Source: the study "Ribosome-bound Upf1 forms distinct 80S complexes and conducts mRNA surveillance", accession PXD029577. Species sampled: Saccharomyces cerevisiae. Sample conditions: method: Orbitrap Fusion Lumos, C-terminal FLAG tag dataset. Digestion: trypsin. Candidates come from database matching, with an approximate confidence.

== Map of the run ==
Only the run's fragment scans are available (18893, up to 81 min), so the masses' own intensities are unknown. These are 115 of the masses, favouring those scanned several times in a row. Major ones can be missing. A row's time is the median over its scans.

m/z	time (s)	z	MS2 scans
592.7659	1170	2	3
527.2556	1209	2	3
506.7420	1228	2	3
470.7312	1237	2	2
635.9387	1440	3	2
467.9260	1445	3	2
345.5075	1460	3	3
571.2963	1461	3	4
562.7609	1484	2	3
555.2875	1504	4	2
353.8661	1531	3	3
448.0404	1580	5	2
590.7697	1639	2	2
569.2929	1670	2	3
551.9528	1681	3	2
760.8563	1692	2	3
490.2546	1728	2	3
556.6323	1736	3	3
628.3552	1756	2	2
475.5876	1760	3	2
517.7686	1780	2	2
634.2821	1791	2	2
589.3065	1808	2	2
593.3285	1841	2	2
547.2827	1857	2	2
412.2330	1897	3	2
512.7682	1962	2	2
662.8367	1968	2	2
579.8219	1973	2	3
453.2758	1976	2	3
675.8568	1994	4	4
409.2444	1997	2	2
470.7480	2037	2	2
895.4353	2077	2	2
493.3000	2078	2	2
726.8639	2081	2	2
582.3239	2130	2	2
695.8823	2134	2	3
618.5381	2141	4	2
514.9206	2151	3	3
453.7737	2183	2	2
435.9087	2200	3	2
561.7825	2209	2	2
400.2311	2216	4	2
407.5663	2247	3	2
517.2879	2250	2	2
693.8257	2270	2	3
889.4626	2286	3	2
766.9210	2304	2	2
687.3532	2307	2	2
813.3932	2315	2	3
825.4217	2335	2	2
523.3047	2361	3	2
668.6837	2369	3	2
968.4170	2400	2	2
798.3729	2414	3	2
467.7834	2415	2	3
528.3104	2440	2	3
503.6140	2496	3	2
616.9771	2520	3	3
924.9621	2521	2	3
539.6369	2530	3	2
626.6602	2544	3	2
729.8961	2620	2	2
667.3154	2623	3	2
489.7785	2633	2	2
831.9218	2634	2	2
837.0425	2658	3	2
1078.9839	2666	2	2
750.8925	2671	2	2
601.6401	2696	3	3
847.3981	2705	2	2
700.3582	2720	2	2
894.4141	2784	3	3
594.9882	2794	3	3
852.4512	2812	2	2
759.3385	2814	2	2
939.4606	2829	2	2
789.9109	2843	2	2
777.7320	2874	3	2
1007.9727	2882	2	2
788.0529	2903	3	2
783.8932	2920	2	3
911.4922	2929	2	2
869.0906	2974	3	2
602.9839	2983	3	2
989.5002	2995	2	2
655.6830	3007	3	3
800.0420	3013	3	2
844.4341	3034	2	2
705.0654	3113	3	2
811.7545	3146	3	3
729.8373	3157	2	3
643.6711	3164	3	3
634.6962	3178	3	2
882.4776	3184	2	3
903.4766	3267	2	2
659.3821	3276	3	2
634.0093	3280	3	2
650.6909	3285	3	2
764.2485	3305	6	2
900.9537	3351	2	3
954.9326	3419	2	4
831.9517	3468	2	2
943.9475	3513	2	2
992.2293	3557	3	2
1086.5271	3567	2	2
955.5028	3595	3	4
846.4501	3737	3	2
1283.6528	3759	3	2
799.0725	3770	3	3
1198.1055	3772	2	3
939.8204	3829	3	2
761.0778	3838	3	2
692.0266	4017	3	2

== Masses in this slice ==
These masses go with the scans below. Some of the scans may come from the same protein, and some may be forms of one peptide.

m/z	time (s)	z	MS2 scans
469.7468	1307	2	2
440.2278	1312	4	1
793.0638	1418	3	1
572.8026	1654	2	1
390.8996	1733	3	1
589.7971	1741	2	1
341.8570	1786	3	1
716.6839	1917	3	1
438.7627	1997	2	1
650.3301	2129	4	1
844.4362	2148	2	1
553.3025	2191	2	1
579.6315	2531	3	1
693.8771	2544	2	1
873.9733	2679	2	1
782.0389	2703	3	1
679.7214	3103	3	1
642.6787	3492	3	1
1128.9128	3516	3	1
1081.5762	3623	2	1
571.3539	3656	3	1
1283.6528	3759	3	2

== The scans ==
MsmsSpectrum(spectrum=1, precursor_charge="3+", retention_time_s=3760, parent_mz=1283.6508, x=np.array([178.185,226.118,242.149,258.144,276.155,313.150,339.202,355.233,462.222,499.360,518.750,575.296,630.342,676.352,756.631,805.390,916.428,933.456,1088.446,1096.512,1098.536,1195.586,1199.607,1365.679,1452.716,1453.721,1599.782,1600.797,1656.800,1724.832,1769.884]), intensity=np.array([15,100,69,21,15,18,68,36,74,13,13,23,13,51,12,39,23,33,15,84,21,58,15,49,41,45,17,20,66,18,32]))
Match: LQLVTGGEAQNSVEDLSPQILGFSGLVYQETIGEEK
Certainty: 90%
Also possible: -
Protein: T-complex protein 1 subunit zeta (CCT6, P39079)
Fragment ions:
| m/z | ion |
|---|---|
| 226.118 | int(PQ) |
| 242.149 | b2 |
| 258.144 | y2-H2O |
| 276.155 | y2 |
| 313.150 | int(SPQ) |
| 339.202 | int(PQI) |
| 355.233 | b3 |
| 462.222 | y4 |
| 575.296 | y5 |
| 676.352 | y6 |
| 805.390 | y7 |
| 916.428 | y8-NH3 |
| 933.456 | y8 |
| 1096.512 | y9 |
| 1195.586 | y10 |
| 1365.679 | y12 |
| 1452.716 | y13 |
| 1453.721 | y13 isotope |
| 1599.782 | y14 |
| 1600.797 | y14 isotope |
| 1656.800 | y15 |
| 1724.832 | b17-NH3 |
| 1769.884 | y16 |

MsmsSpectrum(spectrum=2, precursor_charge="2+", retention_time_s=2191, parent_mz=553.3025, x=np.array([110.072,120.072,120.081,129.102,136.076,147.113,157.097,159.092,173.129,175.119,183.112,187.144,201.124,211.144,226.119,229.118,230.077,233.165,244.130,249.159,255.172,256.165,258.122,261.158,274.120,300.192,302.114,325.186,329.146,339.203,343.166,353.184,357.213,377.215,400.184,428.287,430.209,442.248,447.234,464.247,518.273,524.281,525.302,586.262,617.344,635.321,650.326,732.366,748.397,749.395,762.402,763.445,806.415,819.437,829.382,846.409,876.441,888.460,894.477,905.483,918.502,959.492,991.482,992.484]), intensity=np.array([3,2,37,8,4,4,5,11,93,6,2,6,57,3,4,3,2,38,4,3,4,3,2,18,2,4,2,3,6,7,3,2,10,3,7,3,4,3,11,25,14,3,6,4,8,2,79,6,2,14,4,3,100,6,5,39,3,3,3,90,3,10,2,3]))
Match: SIVGVWSTTR
Certainty: 99%
Also possible: -
Protein: Nucleolar complex protein 2 (NOC2, P39744)
Fragment ions:
| m/z | ion |
|---|---|
| 129.102 | int(VG-CO) |
| 157.097 | int(VG) |
| 159.092 | imm. W |
| 173.129 | a2 |
| 175.119 | y1 |
| 183.112 | b2-H2O |
| 201.124 | b2 |
| 256.165 | int(VGV) |
| 274.120 | int(WS) |
| 300.192 | b3 |
| 339.203 | b4-H2O |
| 357.213 | b4 |
| 377.215 | y3 |
| 430.209 | int(GVWS) |
| 442.248 | int(VGVW) |
| 464.247 | y4 |
| 650.326 | y5 |
| 732.366 | y6-NH3 |
| 749.395 | y6 |
| 806.415 | y7 |
| 888.460 | y8-NH3 |
| 905.483 | y8 |
Likely interfering peptide: FLNDVAWNK, 2+, precursor 553.79. Ions: y1 147.113, b2 261.158, y3 447.234, y4 518.273, y5 617.344, b7 846.409, y8 959.492

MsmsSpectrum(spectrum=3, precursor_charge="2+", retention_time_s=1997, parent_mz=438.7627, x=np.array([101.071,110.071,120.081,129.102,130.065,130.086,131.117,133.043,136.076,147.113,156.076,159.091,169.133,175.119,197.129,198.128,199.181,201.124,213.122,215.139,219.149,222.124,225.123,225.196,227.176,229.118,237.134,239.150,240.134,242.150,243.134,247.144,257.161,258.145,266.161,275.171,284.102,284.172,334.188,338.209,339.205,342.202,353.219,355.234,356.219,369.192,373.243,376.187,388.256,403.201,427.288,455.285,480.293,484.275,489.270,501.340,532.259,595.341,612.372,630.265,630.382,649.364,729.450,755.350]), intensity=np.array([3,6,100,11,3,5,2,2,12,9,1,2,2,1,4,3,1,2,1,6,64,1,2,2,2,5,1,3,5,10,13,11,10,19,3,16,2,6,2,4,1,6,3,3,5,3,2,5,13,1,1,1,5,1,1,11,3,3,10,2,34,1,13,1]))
Match: FVELLQK
Certainty: 99%
Also possible: -
Protein: Small ribosomal subunit protein mS29 (RSM23, Q01163)
Fragment ions:
| m/z | ion |
|---|---|
| 101.071 | imm. Q |
| 120.081 | imm. F |
| 129.102 | y1-H2O |
| 130.086 | y1-NH3 |
| 147.113 | y1 |
| 199.181 | int(LL-CO) |
| 201.124 | int(VE-CO) |
| 215.139 | int(EL-CO) |
| 219.149 | a2 |
| 225.123 | int(EL-H2O) |
| 227.176 | int(LL) |
| 229.118 | int(VE) |
| 242.150 | int(LQ) |
| 243.134 | int(EL) |
| 247.144 | b2 |
| 257.161 | y2-H2O |
| 258.145 | y2-NH3 |
| 275.171 | y2 |
| 342.202 | int(VEL) |
| 355.234 | int(LLQ) |
| 356.219 | y6-H2O^2+ |
| 376.187 | b3 |
| 388.256 | y3 |
| 455.285 | int(VELL) |
| 484.275 | int(ELLQ) |
| 489.270 | b4 |
| 501.340 | y4 |
| 612.372 | y5-H2O |
| 630.382 | y5 |
| 729.450 | y6 |

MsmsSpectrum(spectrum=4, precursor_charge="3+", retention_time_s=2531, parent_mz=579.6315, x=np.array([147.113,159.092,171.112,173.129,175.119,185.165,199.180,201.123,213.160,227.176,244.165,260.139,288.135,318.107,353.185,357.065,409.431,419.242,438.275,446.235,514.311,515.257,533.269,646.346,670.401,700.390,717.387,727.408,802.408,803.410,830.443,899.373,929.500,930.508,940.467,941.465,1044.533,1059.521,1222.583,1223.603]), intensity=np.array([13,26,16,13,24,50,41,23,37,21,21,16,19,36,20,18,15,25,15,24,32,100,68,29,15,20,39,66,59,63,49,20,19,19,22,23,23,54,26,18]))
Match: FANGESSTILAISGVDR
Certainty: 90%
Also possible: -
Protein: Small ribosomal subunit protein mS29 (RSM23, Q01163)
Fragment ions:
| m/z | ion |
|---|---|
| 175.119 | y1 |
| 446.235 | y4 |
| 515.257 | y5-H2O |
| 533.269 | y5 |
| 646.346 | y6 |
| 717.387 | y7 |

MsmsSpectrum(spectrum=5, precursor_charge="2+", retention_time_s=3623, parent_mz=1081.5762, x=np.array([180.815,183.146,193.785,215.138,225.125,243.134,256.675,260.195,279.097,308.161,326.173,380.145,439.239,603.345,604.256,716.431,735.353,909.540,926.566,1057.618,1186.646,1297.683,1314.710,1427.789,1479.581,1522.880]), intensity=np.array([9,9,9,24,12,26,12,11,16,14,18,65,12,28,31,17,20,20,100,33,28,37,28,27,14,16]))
Match: ELTYDLLQEMPLLNQTIK
Certainty: 99%
Also possible: -
Protein: Lanosterol 14-alpha demethylase CYP51 (ERG11, P10614)
Fragment ions:
| m/z | ion |
|---|---|
| 215.138 | a2 |
| 225.125 | b2-H2O |
| 243.134 | b2 |
| 260.195 | y2 |
| 279.097 | int(YD) |
| 326.173 | b3-H2O |
| 380.145 | int(TYD) |
| 603.345 | y5 |
| 604.256 | b5-H2O |
| 716.431 | y6 |
| 735.353 | b6 |
| 909.540 | y8-NH3 |
| 926.566 | y8 |
| 1057.618 | y9 |
| 1186.646 | y10 |
| 1297.683 | y11-NH3 |
| 1314.710 | y11 |
| 1427.789 | y12 |
| 1522.880 | y13-H2O |

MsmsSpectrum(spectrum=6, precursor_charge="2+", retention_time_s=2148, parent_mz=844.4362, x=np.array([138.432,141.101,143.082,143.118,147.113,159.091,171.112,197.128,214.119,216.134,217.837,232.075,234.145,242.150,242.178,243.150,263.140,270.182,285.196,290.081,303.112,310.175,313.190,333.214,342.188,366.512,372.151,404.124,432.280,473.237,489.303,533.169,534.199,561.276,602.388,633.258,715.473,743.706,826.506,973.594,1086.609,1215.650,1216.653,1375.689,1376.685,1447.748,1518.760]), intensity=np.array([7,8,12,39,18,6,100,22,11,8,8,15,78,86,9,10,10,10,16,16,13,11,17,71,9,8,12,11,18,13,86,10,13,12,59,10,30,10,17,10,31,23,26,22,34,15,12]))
Match: VAAAC(cam)ENEQLLGVVSK
Certainty: 99%
Also possible: -
Protein: MIP18 family protein YHR122W (YHR122W, P38829)
Fragment ions:
| m/z | ion |
|---|---|
| 143.082 | int(AA) |
| 143.118 | a2 |
| 147.113 | y1 |
| 171.112 | b2 |
| 214.119 | int(AAA) |
| 216.134 | y2-H2O |
| 232.075 | int(AC(cam)) |
| 234.145 | y2 |
| 242.150 | b3 |
| 270.182 | int(LGV) |
| 290.081 | int(C(cam)E) |
| 303.112 | int(AAC(cam)) |
| 313.190 | b4 |
| 333.214 | y3 |
| 372.151 | int(NEQ) |
| 404.124 | int(C(cam)EN) |
| 432.280 | y4 |
| 489.303 | y5 |
| 533.169 | int(C(cam)ENE) |
| 602.388 | y6 |
| 715.473 | y7 |
| 826.506 | y8-NH3 |
| 1086.609 | y10 |
| 1215.650 | y11 |
| 1216.653 | y11 isotope |
| 1375.689 | y12 |
| 1376.685 | y12 isotope |

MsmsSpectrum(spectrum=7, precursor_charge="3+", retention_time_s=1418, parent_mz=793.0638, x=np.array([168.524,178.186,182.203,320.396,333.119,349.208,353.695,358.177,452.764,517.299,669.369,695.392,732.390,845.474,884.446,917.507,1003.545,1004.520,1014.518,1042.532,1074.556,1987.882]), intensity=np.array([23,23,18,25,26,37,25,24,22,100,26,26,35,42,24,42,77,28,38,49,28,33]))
Match: SNRPTITGGSAM(ox)NASALNTPATTK
Certainty: 90%
Also possible: -
Protein: SAGA complex/transcription factor TFIID complex subunit TAF12 (TAF12, Q03761)
Fragment ions:
| m/z | ion |
|---|---|
| 349.208 | y3 |
| 517.299 | y5 |
| 669.369 | b6 |
| 732.390 | y7 |
| 845.474 | y8 |
| 1003.545 | y10 |
| 1042.532 | b11 |

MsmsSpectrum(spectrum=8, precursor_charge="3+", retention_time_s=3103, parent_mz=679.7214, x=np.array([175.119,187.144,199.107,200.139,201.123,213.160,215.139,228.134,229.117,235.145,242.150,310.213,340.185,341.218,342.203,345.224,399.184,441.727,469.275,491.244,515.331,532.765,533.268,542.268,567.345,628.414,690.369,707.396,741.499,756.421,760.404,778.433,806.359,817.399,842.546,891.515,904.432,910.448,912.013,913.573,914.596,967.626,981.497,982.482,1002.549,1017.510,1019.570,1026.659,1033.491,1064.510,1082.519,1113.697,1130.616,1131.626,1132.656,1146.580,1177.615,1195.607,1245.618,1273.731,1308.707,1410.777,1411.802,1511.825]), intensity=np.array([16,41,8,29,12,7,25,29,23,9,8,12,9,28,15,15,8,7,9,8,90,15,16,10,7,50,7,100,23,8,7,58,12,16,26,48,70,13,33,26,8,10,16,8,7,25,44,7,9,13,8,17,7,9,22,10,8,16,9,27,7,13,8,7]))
Match: ITPTITHC(cam)SLATLIGLGIR
Certainty: 99%
Also possible: -
Protein: MIP18 family protein YHR122W (YHR122W, P38829)
Fragment ions:
| m/z | ion |
|---|---|
| 175.119 | y1 |
| 187.144 | a2 |
| 215.139 | b2 |
| 228.134 | int(GLG) |
| 341.218 | int(IGLG) |
| 345.224 | y3 |
| 515.331 | y5 |
| 628.414 | y6 |
| 741.499 | y7 |
| 756.421 | y14^2+ |
| 842.546 | y8 |
| 912.013 | y17^2+ |
| 913.573 | y9 |
| 1026.659 | y10 |
| 1113.697 | y11 |
| 1177.615 | b11-H2O |
| 1195.607 | b11 |
| 1273.731 | y12 |
| 1410.777 | y13 |
| 1511.825 | y14 |

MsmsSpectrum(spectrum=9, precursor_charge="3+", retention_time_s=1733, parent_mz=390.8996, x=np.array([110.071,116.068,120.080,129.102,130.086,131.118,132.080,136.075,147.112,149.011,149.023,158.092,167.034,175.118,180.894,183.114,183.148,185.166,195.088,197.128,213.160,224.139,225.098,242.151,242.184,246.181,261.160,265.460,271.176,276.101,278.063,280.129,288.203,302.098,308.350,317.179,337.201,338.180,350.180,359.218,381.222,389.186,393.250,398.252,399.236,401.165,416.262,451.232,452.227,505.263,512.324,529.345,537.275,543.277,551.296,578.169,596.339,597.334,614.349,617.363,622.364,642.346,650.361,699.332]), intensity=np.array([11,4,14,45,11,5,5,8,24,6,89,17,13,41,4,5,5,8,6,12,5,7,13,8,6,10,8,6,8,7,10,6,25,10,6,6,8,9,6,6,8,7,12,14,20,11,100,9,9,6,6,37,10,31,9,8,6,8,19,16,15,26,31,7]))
Match: KIEGDVIQLR
Certainty: 99%
Also possible: -
Protein: Large ribosomal subunit protein mL49 (IMG2, P25642)
Fragment ions:
| m/z | ion |
|---|---|
| 158.092 | y1-NH3 |
| 175.118 | y1 |
| 242.184 | b2 |
| 271.176 | y2-NH3 |
| 288.203 | y2 |
| 302.098 | int(EGD) |
| 398.252 | y3-H2O |
| 399.236 | y3-NH3 |
| 401.165 | int(EGDV) |
| 416.262 | y3 |
| 529.345 | y4 |
| 543.277 | b5 |
| 614.349 | a6 |
| 642.346 | b6 |

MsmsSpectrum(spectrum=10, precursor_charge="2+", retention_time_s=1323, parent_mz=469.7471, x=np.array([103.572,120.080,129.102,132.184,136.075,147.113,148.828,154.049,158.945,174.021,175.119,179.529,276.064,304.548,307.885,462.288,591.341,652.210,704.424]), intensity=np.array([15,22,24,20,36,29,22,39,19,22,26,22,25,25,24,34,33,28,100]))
Match: SM(ox)LETTLK
Certainty: 99%
Also possible: -
Protein: Nucleolar complex protein 2 (NOC2, P39744)
Fragment ions:
| m/z | ion |
|---|---|
| 129.102 | y1-H2O |
| 147.113 | y1 |
| 462.288 | y4 |
| 591.341 | y5 |
| 704.424 | y6 |

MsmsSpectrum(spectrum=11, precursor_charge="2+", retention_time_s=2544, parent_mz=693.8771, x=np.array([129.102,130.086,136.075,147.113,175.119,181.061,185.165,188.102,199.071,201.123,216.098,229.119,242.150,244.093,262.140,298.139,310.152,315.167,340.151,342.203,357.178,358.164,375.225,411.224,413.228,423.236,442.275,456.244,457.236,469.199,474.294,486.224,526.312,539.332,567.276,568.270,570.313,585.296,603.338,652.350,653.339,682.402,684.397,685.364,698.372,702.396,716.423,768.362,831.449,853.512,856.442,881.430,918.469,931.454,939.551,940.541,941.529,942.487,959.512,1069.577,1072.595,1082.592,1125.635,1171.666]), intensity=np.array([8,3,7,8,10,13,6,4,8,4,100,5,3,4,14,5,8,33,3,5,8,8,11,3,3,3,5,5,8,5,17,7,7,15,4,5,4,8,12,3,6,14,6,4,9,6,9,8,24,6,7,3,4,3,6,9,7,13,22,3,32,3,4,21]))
Match: SQVLQDIEVLDK
Certainty: 99%
Also possible: -
Protein: MIP18 family protein YHR122W (YHR122W, P38829)
Fragment ions:
| m/z | ion |
|---|---|
| 129.102 | y1-H2O |
| 130.086 | y1-NH3 |
| 147.113 | y1 |
| 188.102 | a2 |
| 199.071 | b2-NH3 |
| 201.123 | int(DI-CO) |
| 216.098 | b2 |
| 229.119 | int(DI) |
| 242.150 | int(LQ) |
| 244.093 | int(QD) |
| 262.140 | y2 |
| 298.139 | b3-NH3 |
| 315.167 | b3 |
| 340.151 | int(DIE-H2O) |
| 342.203 | int(IEV) |
| 357.178 | int(LQD) |
| 358.164 | int(DIE) |
| 375.225 | y3 |
| 411.224 | b4-NH3 |
| 474.294 | y4 |
| 486.224 | int(QDIE) |
| 603.338 | y5 |
| 685.364 | p-NH3^2+ |
| 716.423 | y6 |
| 831.449 | y7 |
| 942.487 | y8-NH3 |
| 959.512 | y8 |
| 1072.595 | y9 |
| 1125.635 | b10 |
| 1171.666 | y10 |

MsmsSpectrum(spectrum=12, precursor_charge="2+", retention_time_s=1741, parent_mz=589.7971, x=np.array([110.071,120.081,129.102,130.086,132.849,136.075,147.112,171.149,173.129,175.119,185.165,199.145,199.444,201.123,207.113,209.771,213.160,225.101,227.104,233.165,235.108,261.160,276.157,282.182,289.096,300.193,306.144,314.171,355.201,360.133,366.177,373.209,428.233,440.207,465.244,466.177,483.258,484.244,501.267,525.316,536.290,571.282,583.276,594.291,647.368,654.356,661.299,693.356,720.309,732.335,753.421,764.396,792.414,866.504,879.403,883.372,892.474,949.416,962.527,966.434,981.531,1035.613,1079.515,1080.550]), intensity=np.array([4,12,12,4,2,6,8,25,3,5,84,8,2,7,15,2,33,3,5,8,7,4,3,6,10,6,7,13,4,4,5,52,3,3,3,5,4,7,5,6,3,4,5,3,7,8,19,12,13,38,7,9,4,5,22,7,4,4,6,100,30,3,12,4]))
Match: VLSFAC(cam)QPEK
Certainty: 99%
Also possible: -
Protein: Nucleolar complex protein 2 (NOC2, P39744)
Fragment ions:
| m/z | ion |
|---|---|
| 120.081 | imm. F |
| 129.102 | y1-H2O |
| 130.086 | y1-NH3 |
| 147.112 | y1 |
| 173.129 | int(LS-CO) |
| 185.165 | a2 |
| 201.123 | int(LS) |
| 207.113 | int(SF-CO) |
| 213.160 | b2 |
| 227.104 | int(PE) |
| 235.108 | int(SF) |
| 276.157 | y2 |
| 282.182 | b3-H2O |
| 289.096 | int(C(cam)Q) |
| 300.193 | b3 |
| 306.144 | int(SFA) |
| 355.201 | y3-H2O |
| 360.133 | int(AC(cam)Q) |
| 373.209 | y3 |
| 440.207 | y7^2+ |
| 466.177 | int(SFAC(cam)) |
| 483.258 | y4-H2O |
| 484.244 | y4-NH3 |
| 501.267 | y4 |
| 661.299 | y5 |
| 732.335 | y6 |
| 879.403 | y7 |
| 949.416 | y8-NH3 |
| 966.434 | y8 |
| 1079.515 | y9 |

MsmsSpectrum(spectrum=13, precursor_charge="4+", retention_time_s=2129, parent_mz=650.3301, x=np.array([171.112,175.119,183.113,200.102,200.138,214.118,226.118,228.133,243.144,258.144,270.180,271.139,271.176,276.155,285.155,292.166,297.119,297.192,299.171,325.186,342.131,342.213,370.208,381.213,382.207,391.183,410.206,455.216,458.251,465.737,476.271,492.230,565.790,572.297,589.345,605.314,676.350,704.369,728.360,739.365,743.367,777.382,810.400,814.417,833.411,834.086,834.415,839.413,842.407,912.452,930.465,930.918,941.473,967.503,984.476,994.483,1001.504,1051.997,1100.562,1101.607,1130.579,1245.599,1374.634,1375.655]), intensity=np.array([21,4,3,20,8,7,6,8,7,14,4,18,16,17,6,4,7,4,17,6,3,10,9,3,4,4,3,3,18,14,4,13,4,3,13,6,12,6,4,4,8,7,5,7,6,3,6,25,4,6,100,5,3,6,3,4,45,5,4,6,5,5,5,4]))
Match: VAVNLNKEENIEDYKYAITDEK
Certainty: 99%
Also possible: -
Protein: Nucleolar complex protein 2 (NOC2, P39744)
Fragment ions:
| m/z | ion |
|---|---|
| 171.112 | b2 |
| 258.144 | y2-H2O |
| 270.180 | b3 |
| 276.155 | y2 |
| 285.155 | int(AVN) |
| 391.183 | y3 |
| 492.230 | y4 |
| 565.790 | y9^2+ |
| 605.314 | y5 |
| 676.350 | y6 |
| 839.413 | y7 |
| 967.503 | y8 |
| 994.483 | y16^2+ |
| 1130.579 | y9 |
| 1245.599 | y10 |
| 1374.634 | y11 |

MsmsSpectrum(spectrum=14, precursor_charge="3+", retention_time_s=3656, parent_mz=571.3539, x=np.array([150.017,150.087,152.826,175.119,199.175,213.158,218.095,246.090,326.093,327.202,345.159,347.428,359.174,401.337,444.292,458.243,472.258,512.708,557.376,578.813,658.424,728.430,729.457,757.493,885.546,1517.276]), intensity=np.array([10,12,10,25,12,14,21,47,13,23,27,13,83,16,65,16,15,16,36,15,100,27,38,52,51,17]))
Match: QLIYPLVQVTLGVIR
Certainty: 99%
Also possible: -
Protein: Nucleolar complex protein 2 (NOC2, P39744)
Fragment ions:
| m/z | ion |
|---|---|
| 175.119 | y1 |
| 213.158 | int(LV) |
| 327.202 | int(VQV) |
| 444.292 | y4 |
| 557.376 | y5 |
| 658.424 | y6 |
| 728.430 | b6 |
| 757.493 | y7 |
| 885.546 | y8 |

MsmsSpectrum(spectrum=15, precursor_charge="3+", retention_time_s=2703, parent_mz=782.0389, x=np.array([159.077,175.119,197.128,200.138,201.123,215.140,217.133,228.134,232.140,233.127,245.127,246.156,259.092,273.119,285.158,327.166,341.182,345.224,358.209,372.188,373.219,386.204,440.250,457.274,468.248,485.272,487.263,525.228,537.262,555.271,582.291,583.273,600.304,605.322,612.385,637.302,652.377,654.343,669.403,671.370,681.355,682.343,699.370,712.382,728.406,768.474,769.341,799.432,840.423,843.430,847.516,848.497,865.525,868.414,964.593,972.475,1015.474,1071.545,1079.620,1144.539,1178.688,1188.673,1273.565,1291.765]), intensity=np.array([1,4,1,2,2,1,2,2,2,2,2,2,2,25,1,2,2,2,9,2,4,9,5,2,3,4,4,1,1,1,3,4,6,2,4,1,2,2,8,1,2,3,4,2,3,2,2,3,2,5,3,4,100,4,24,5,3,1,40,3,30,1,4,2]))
Match: IC(cam)NHPFVFEEVEDQINPTR
Certainty: 90%
Also possible: -
Protein: Transcription regulatory protein SNF2 (SNF2, P22082)
Fragment ions:
| m/z | ion |
|---|---|
| 175.119 | y1 |
| 373.219 | y3 |
| 487.263 | y4 |
| 525.228 | b4 |
| 728.406 | y6 |
| 769.341 | b6 |
| 840.423 | a7 |
| 843.430 | y7 |
| 868.414 | b7 |
| 972.475 | y8 |
| 1015.474 | b8 |
| 1071.545 | y9 |
| 1144.539 | b9 |
| 1273.565 | b10 |

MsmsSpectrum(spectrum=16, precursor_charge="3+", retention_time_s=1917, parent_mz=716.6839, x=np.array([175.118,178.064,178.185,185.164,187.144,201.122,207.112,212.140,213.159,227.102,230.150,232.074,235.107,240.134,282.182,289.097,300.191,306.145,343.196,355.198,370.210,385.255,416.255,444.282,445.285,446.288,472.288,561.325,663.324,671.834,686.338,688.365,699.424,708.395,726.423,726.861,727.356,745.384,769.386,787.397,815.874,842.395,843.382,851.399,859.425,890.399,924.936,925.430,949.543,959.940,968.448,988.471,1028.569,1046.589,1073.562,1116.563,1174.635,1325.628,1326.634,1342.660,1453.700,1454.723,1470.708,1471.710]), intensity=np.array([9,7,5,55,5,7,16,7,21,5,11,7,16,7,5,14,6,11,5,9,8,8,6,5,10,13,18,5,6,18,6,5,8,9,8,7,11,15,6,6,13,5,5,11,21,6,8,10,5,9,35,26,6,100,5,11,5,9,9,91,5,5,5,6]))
Compared with scan 12, this peptide measures about 969.45 Da heavier. Shared peaks include that scan's b2 and b3. Moved by the same mass, divided by the ion's charge: that scan's y1 to 1116.563 (y10 here), y3 to 1342.660 (y12 here), y4 to 1470.708 (y13 here), y7^2+ to 924.936 (y16^2+ here).
Match: VLSFAC(cam)QPEKENGSESPLR
Certainty: 99%
Also possible: -
Protein: Nucleolar complex protein 2 (NOC2, P39744)
Fragment ions:
| m/z | ion |
|---|---|
| 175.118 | y1 |
| 185.164 | a2 |
| 201.122 | int(LS) |
| 207.112 | int(SF-CO) |
| 213.159 | b2 |
| 227.102 | int(PE) |
| 232.074 | int(AC(cam)) |
| 235.107 | int(SF) |
| 282.182 | b3-H2O |
| 289.097 | int(C(cam)Q) |
| 300.191 | b3 |
| 306.145 | int(SFA) |
| 355.198 | int(PEK) |
| 385.255 | y3 |
| 472.288 | y4 |
| 663.324 | y12-NH3^2+ |
| 671.834 | y12^2+ |
| 688.365 | y6 |
| 726.861 | y13-H2O^2+ |
| 727.356 | y13-NH3^2+ |
| 745.384 | y7 |
| 815.874 | y14^2+ |
| 842.395 | y8-NH3 |
| 851.399 | y15^2+ |
| 859.425 | y8 |
| 924.936 | y16^2+ |
| 925.430 | y16^2+ isotope |
| 959.940 | y17-NH3^2+ |
| 968.448 | y17^2+ |
| 988.471 | y9 |
| 1116.563 | y10 |
| 1325.628 | y12-NH3 |
| 1326.634 | y12-NH3 isotope |
| 1342.660 | y12 |
| 1453.700 | y13-NH3 |
| 1470.708 | y13 |
| 1471.710 | y13 isotope |

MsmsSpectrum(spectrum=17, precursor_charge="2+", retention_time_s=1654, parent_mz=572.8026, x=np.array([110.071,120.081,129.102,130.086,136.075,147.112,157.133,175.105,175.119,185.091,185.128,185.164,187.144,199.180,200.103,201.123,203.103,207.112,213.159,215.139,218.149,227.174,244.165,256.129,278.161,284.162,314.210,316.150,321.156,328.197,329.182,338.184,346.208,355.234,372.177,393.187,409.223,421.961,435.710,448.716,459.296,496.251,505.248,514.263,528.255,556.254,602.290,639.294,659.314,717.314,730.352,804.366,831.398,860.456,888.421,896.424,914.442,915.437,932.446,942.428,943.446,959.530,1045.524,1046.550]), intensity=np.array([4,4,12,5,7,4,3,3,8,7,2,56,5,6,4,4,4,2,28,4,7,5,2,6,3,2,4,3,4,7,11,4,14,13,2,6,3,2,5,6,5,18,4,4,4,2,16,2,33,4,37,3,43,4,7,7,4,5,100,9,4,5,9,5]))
Match: VLTTAYSAYR
Certainty: 99%
Also possible: -
Protein: Small ribosomal subunit protein mS29 (RSM23, Q01163)
Fragment ions:
| m/z | ion |
|---|---|
| 136.075 | imm. Y |
| 175.119 | y1 |
| 185.091 | int(TT-H2O) |
| 185.164 | a2 |
| 187.144 | int(LT-CO) |
| 203.103 | int(TT) |
| 213.159 | b2 |
| 215.139 | int(LT) |
| 314.210 | b3 |
| 321.156 | y2-NH3 |
| 338.184 | y2 |
| 409.223 | y3 |
| 496.251 | y4 |
| 514.263 | y9-H2O^2+ |
| 659.314 | y5 |
| 730.352 | y6 |
| 831.398 | y7 |
| 914.442 | y8-H2O |
| 932.446 | y8 |
| 1045.524 | y9 |

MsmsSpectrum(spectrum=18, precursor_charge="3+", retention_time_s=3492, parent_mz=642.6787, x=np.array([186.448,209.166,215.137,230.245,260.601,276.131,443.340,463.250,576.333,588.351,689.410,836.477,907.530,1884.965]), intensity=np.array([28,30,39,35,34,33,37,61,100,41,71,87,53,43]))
Match: ELETQIASFAFLINTTK
Certainty: 90%
Also possible: -
Protein: Nucleolar complex protein 2 (NOC2, P39744)
Fragment ions:
| m/z | ion |
|---|---|
| 215.137 | a2 |
| 463.250 | y4 |
| 576.333 | y5 |
| 689.410 | y6 |
| 836.477 | y7 |
| 907.530 | y8 |

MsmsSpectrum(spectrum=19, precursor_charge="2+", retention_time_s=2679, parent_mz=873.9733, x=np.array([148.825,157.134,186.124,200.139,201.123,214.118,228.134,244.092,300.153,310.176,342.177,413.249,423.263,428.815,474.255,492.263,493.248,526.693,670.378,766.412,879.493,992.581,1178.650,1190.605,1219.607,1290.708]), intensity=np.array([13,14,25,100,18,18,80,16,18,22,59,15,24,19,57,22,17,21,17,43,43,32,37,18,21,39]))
Match: NINVQDALLTNQLYK
Certainty: 99%
Also possible: -
Protein: Transcription regulatory protein SNF2 (SNF2, P22082)
Fragment ions:
| m/z | ion |
|---|---|
| 186.124 | int(NV-CO) |
| 200.139 | a2 |
| 214.118 | int(NV) |
| 228.134 | b2 |
| 244.092 | int(QD) |
| 300.153 | int(DAL) |
| 310.176 | y2 |
| 342.177 | b3 |
| 423.263 | y3 |
| 766.412 | y6 |
| 879.493 | y7 |
| 992.581 | y8 |
| 1178.650 | y10 |

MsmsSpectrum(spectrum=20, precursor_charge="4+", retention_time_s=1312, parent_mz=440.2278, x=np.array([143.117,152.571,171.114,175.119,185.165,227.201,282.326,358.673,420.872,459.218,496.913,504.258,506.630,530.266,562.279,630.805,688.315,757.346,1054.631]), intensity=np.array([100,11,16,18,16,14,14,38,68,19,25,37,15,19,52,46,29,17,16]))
Match: GLVLDHGGRHPDMPTR
Certainty: 99%
Also possible: -
Protein: T-complex protein 1 subunit zeta (CCT6, P39079)
Fragment ions:
| m/z | ion |
|---|---|
| 143.117 | a2 |
| 171.114 | b2 |
| 175.119 | y1 |
| 358.673 | y6^2+ |
| 420.872 | y11^3+ |
| 459.218 | y12^3+ |
| 496.913 | y13^3+ |
| 504.258 | y4 |
| 562.279 | y10^2+ |
| 630.805 | y11^2+ |
| 688.315 | y12^2+ |

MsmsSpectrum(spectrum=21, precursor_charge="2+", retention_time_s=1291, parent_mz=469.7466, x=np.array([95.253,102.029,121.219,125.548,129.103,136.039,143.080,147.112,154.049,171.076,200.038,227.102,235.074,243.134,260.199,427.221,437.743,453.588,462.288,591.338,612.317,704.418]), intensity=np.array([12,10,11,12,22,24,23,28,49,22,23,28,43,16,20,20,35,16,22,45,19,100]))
The same precursor as scan 10. The peaks in common include scan 10's y1, y4, y5 and y6.
Match: SM(ox)LETTLK
Certainty: 99%
Also possible: -
Protein: Nucleolar complex protein 2 (NOC2, P39744)
Fragment ions:
| m/z | ion |
|---|---|
| 129.103 | y1-H2O |
| 147.112 | y1 |
| 171.076 | b2-CH4SO |
| 235.074 | b2 |
| 243.134 | int(LE) |
| 260.199 | y2 |
| 462.288 | y4 |
| 591.338 | y5 |
| 704.418 | y6 |

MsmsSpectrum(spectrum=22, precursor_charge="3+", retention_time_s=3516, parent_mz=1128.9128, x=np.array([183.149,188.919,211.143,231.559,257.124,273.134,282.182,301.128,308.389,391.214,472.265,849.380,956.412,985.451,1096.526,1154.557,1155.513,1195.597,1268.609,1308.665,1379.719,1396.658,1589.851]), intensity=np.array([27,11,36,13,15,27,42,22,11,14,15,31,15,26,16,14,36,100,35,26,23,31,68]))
Match: NWTNTTHTAQLQQTAVPLALPIFNFDDISK
Certainty: 90%
Also possible: -
Protein: Small ribosomal subunit protein mS29 (RSM23, Q01163)
Fragment ions:
| m/z | ion |
|---|---|
| 183.149 | int(PL-CO) |
| 211.143 | int(PL) |
| 257.124 | int(QQ) |
| 273.134 | a2 |
| 282.182 | int(PLA) |
| 301.128 | b2 |
| 956.412 | b8 |
| 985.451 | y8 |
| 1155.513 | b10 |
| 1195.597 | y10 |
| 1268.609 | b11 |
| 1308.665 | y11 |
| 1379.719 | y12 |
| 1396.658 | b12 |
| 1589.851 | y14 |

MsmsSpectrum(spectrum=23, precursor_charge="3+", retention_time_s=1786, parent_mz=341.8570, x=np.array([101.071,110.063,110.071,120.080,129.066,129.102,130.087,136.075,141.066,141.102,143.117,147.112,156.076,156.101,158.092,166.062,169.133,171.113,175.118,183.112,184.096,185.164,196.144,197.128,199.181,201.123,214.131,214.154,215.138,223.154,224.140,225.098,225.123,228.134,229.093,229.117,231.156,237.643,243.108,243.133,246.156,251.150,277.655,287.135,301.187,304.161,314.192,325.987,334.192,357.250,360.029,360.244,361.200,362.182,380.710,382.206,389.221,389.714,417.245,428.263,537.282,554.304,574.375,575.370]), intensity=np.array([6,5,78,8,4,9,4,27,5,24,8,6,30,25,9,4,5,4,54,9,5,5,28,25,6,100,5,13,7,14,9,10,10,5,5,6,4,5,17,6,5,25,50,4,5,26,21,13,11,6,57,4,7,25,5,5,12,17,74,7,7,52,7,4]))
Match: DIQLHLER
Certainty: 99%
Also possible: -
Protein: SAGA complex/transcription factor TFIID complex subunit TAF12 (TAF12, Q03761)
Fragment ions:
| m/z | ion |
|---|---|
| 101.071 | imm. Q |
| 110.071 | imm. H |
| 158.092 | y1-NH3 |
| 175.118 | y1 |
| 201.123 | a2 |
| 215.138 | int(LE-CO) |
| 223.154 | int(LH-CO) |
| 225.123 | int(LE-H2O) |
| 229.117 | b2 |
| 243.133 | int(LE) |
| 251.150 | int(LH) |
| 277.655 | y4^2+ |
| 287.135 | y2-NH3 |
| 304.161 | y2 |
| 389.221 | y6-H2O^2+ |
| 389.714 | y6-NH3^2+ |
| 417.245 | y3 |
| 537.282 | y4-NH3 |
| 554.304 | y4 |

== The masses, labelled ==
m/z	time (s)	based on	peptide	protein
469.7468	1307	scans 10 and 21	SM(ox)LETTLK	NOC2
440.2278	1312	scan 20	GLVLDHGGRHPDMPTR	CCT6
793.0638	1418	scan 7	SNRPTITGGSAM(ox)NASALNTPATTK	TAF12
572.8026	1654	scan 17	VLTTAYSAYR	RSM23
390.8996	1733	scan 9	KIEGDVIQLR	IMG2
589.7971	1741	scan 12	VLSFAC(cam)QPEK	NOC2
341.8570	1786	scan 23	DIQLHLER	TAF12
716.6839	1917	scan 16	VLSFAC(cam)QPEKENGSESPLR	NOC2
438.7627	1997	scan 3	FVELLQK	RSM23
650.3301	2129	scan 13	VAVNLNKEENIEDYKYAITDEK	NOC2
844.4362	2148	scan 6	VAAAC(cam)ENEQLLGVVSK	YHR122W
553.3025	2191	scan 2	SIVGVWSTTR	NOC2
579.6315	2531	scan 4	FANGESSTILAISGVDR	RSM23
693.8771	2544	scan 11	SQVLQDIEVLDK	YHR122W
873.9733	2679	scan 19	NINVQDALLTNQLYK	SNF2
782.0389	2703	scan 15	IC(cam)NHPFVFEEVEDQINPTR	SNF2
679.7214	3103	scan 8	ITPTITHC(cam)SLATLIGLGIR	YHR122W
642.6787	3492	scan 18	ELETQIASFAFLINTTK	NOC2
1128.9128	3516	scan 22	NWTNTTHTAQLQQTAVPLALPIFNFDDISK	RSM23
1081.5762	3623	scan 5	ELTYDLLQEMPLLNQTIK	ERG11
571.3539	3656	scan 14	QLIYPLVQVTLGVIR	NOC2
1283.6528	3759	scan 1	LQLVTGGEAQNSVEDLSPQILGFSGLVYQETIGEEK	CCT6

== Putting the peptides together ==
- Scans 1 and 20: 2 peptides of T-complex protein 1 subunit zeta (CCT6, P39079). These scans cover residues 212-227 and 328-363 of its 546 residues.
- Scans 2, 10, 12, 13, 14, 16, 18 and 21: 7 peptides of Nucleolar complex protein 2 (NOC2, P39744). These scans cover residues 208-229, 321-347, 352-359 and 451-484 of its 710 residues.
- Scans 3, 4, 17 and 22: 4 peptides of Small ribosomal subunit protein mS29 (RSM23, Q01163). These scans cover residues 59-88, 297-306, 334-350 and 377-383 of its 450 residues.
- Scans 6, 8 and 11: 3 peptides of MIP18 family protein YHR122W (YHR122W, P38829). These scans cover residues 54-65, 154-172 and 210-225 of its 231 residues.
- Scans 7 and 23: 2 peptides of SAGA complex/transcription factor TFIID complex subunit TAF12 (TAF12, Q03761). These scans cover residues 380-403 and 477-484 of its 539 residues.
- Scans 15 and 19: 2 peptides of Transcription regulatory protein SNF2 (SNF2, P22082). These scans cover residues 573-587 and 1058-1076 of its 1703 residues.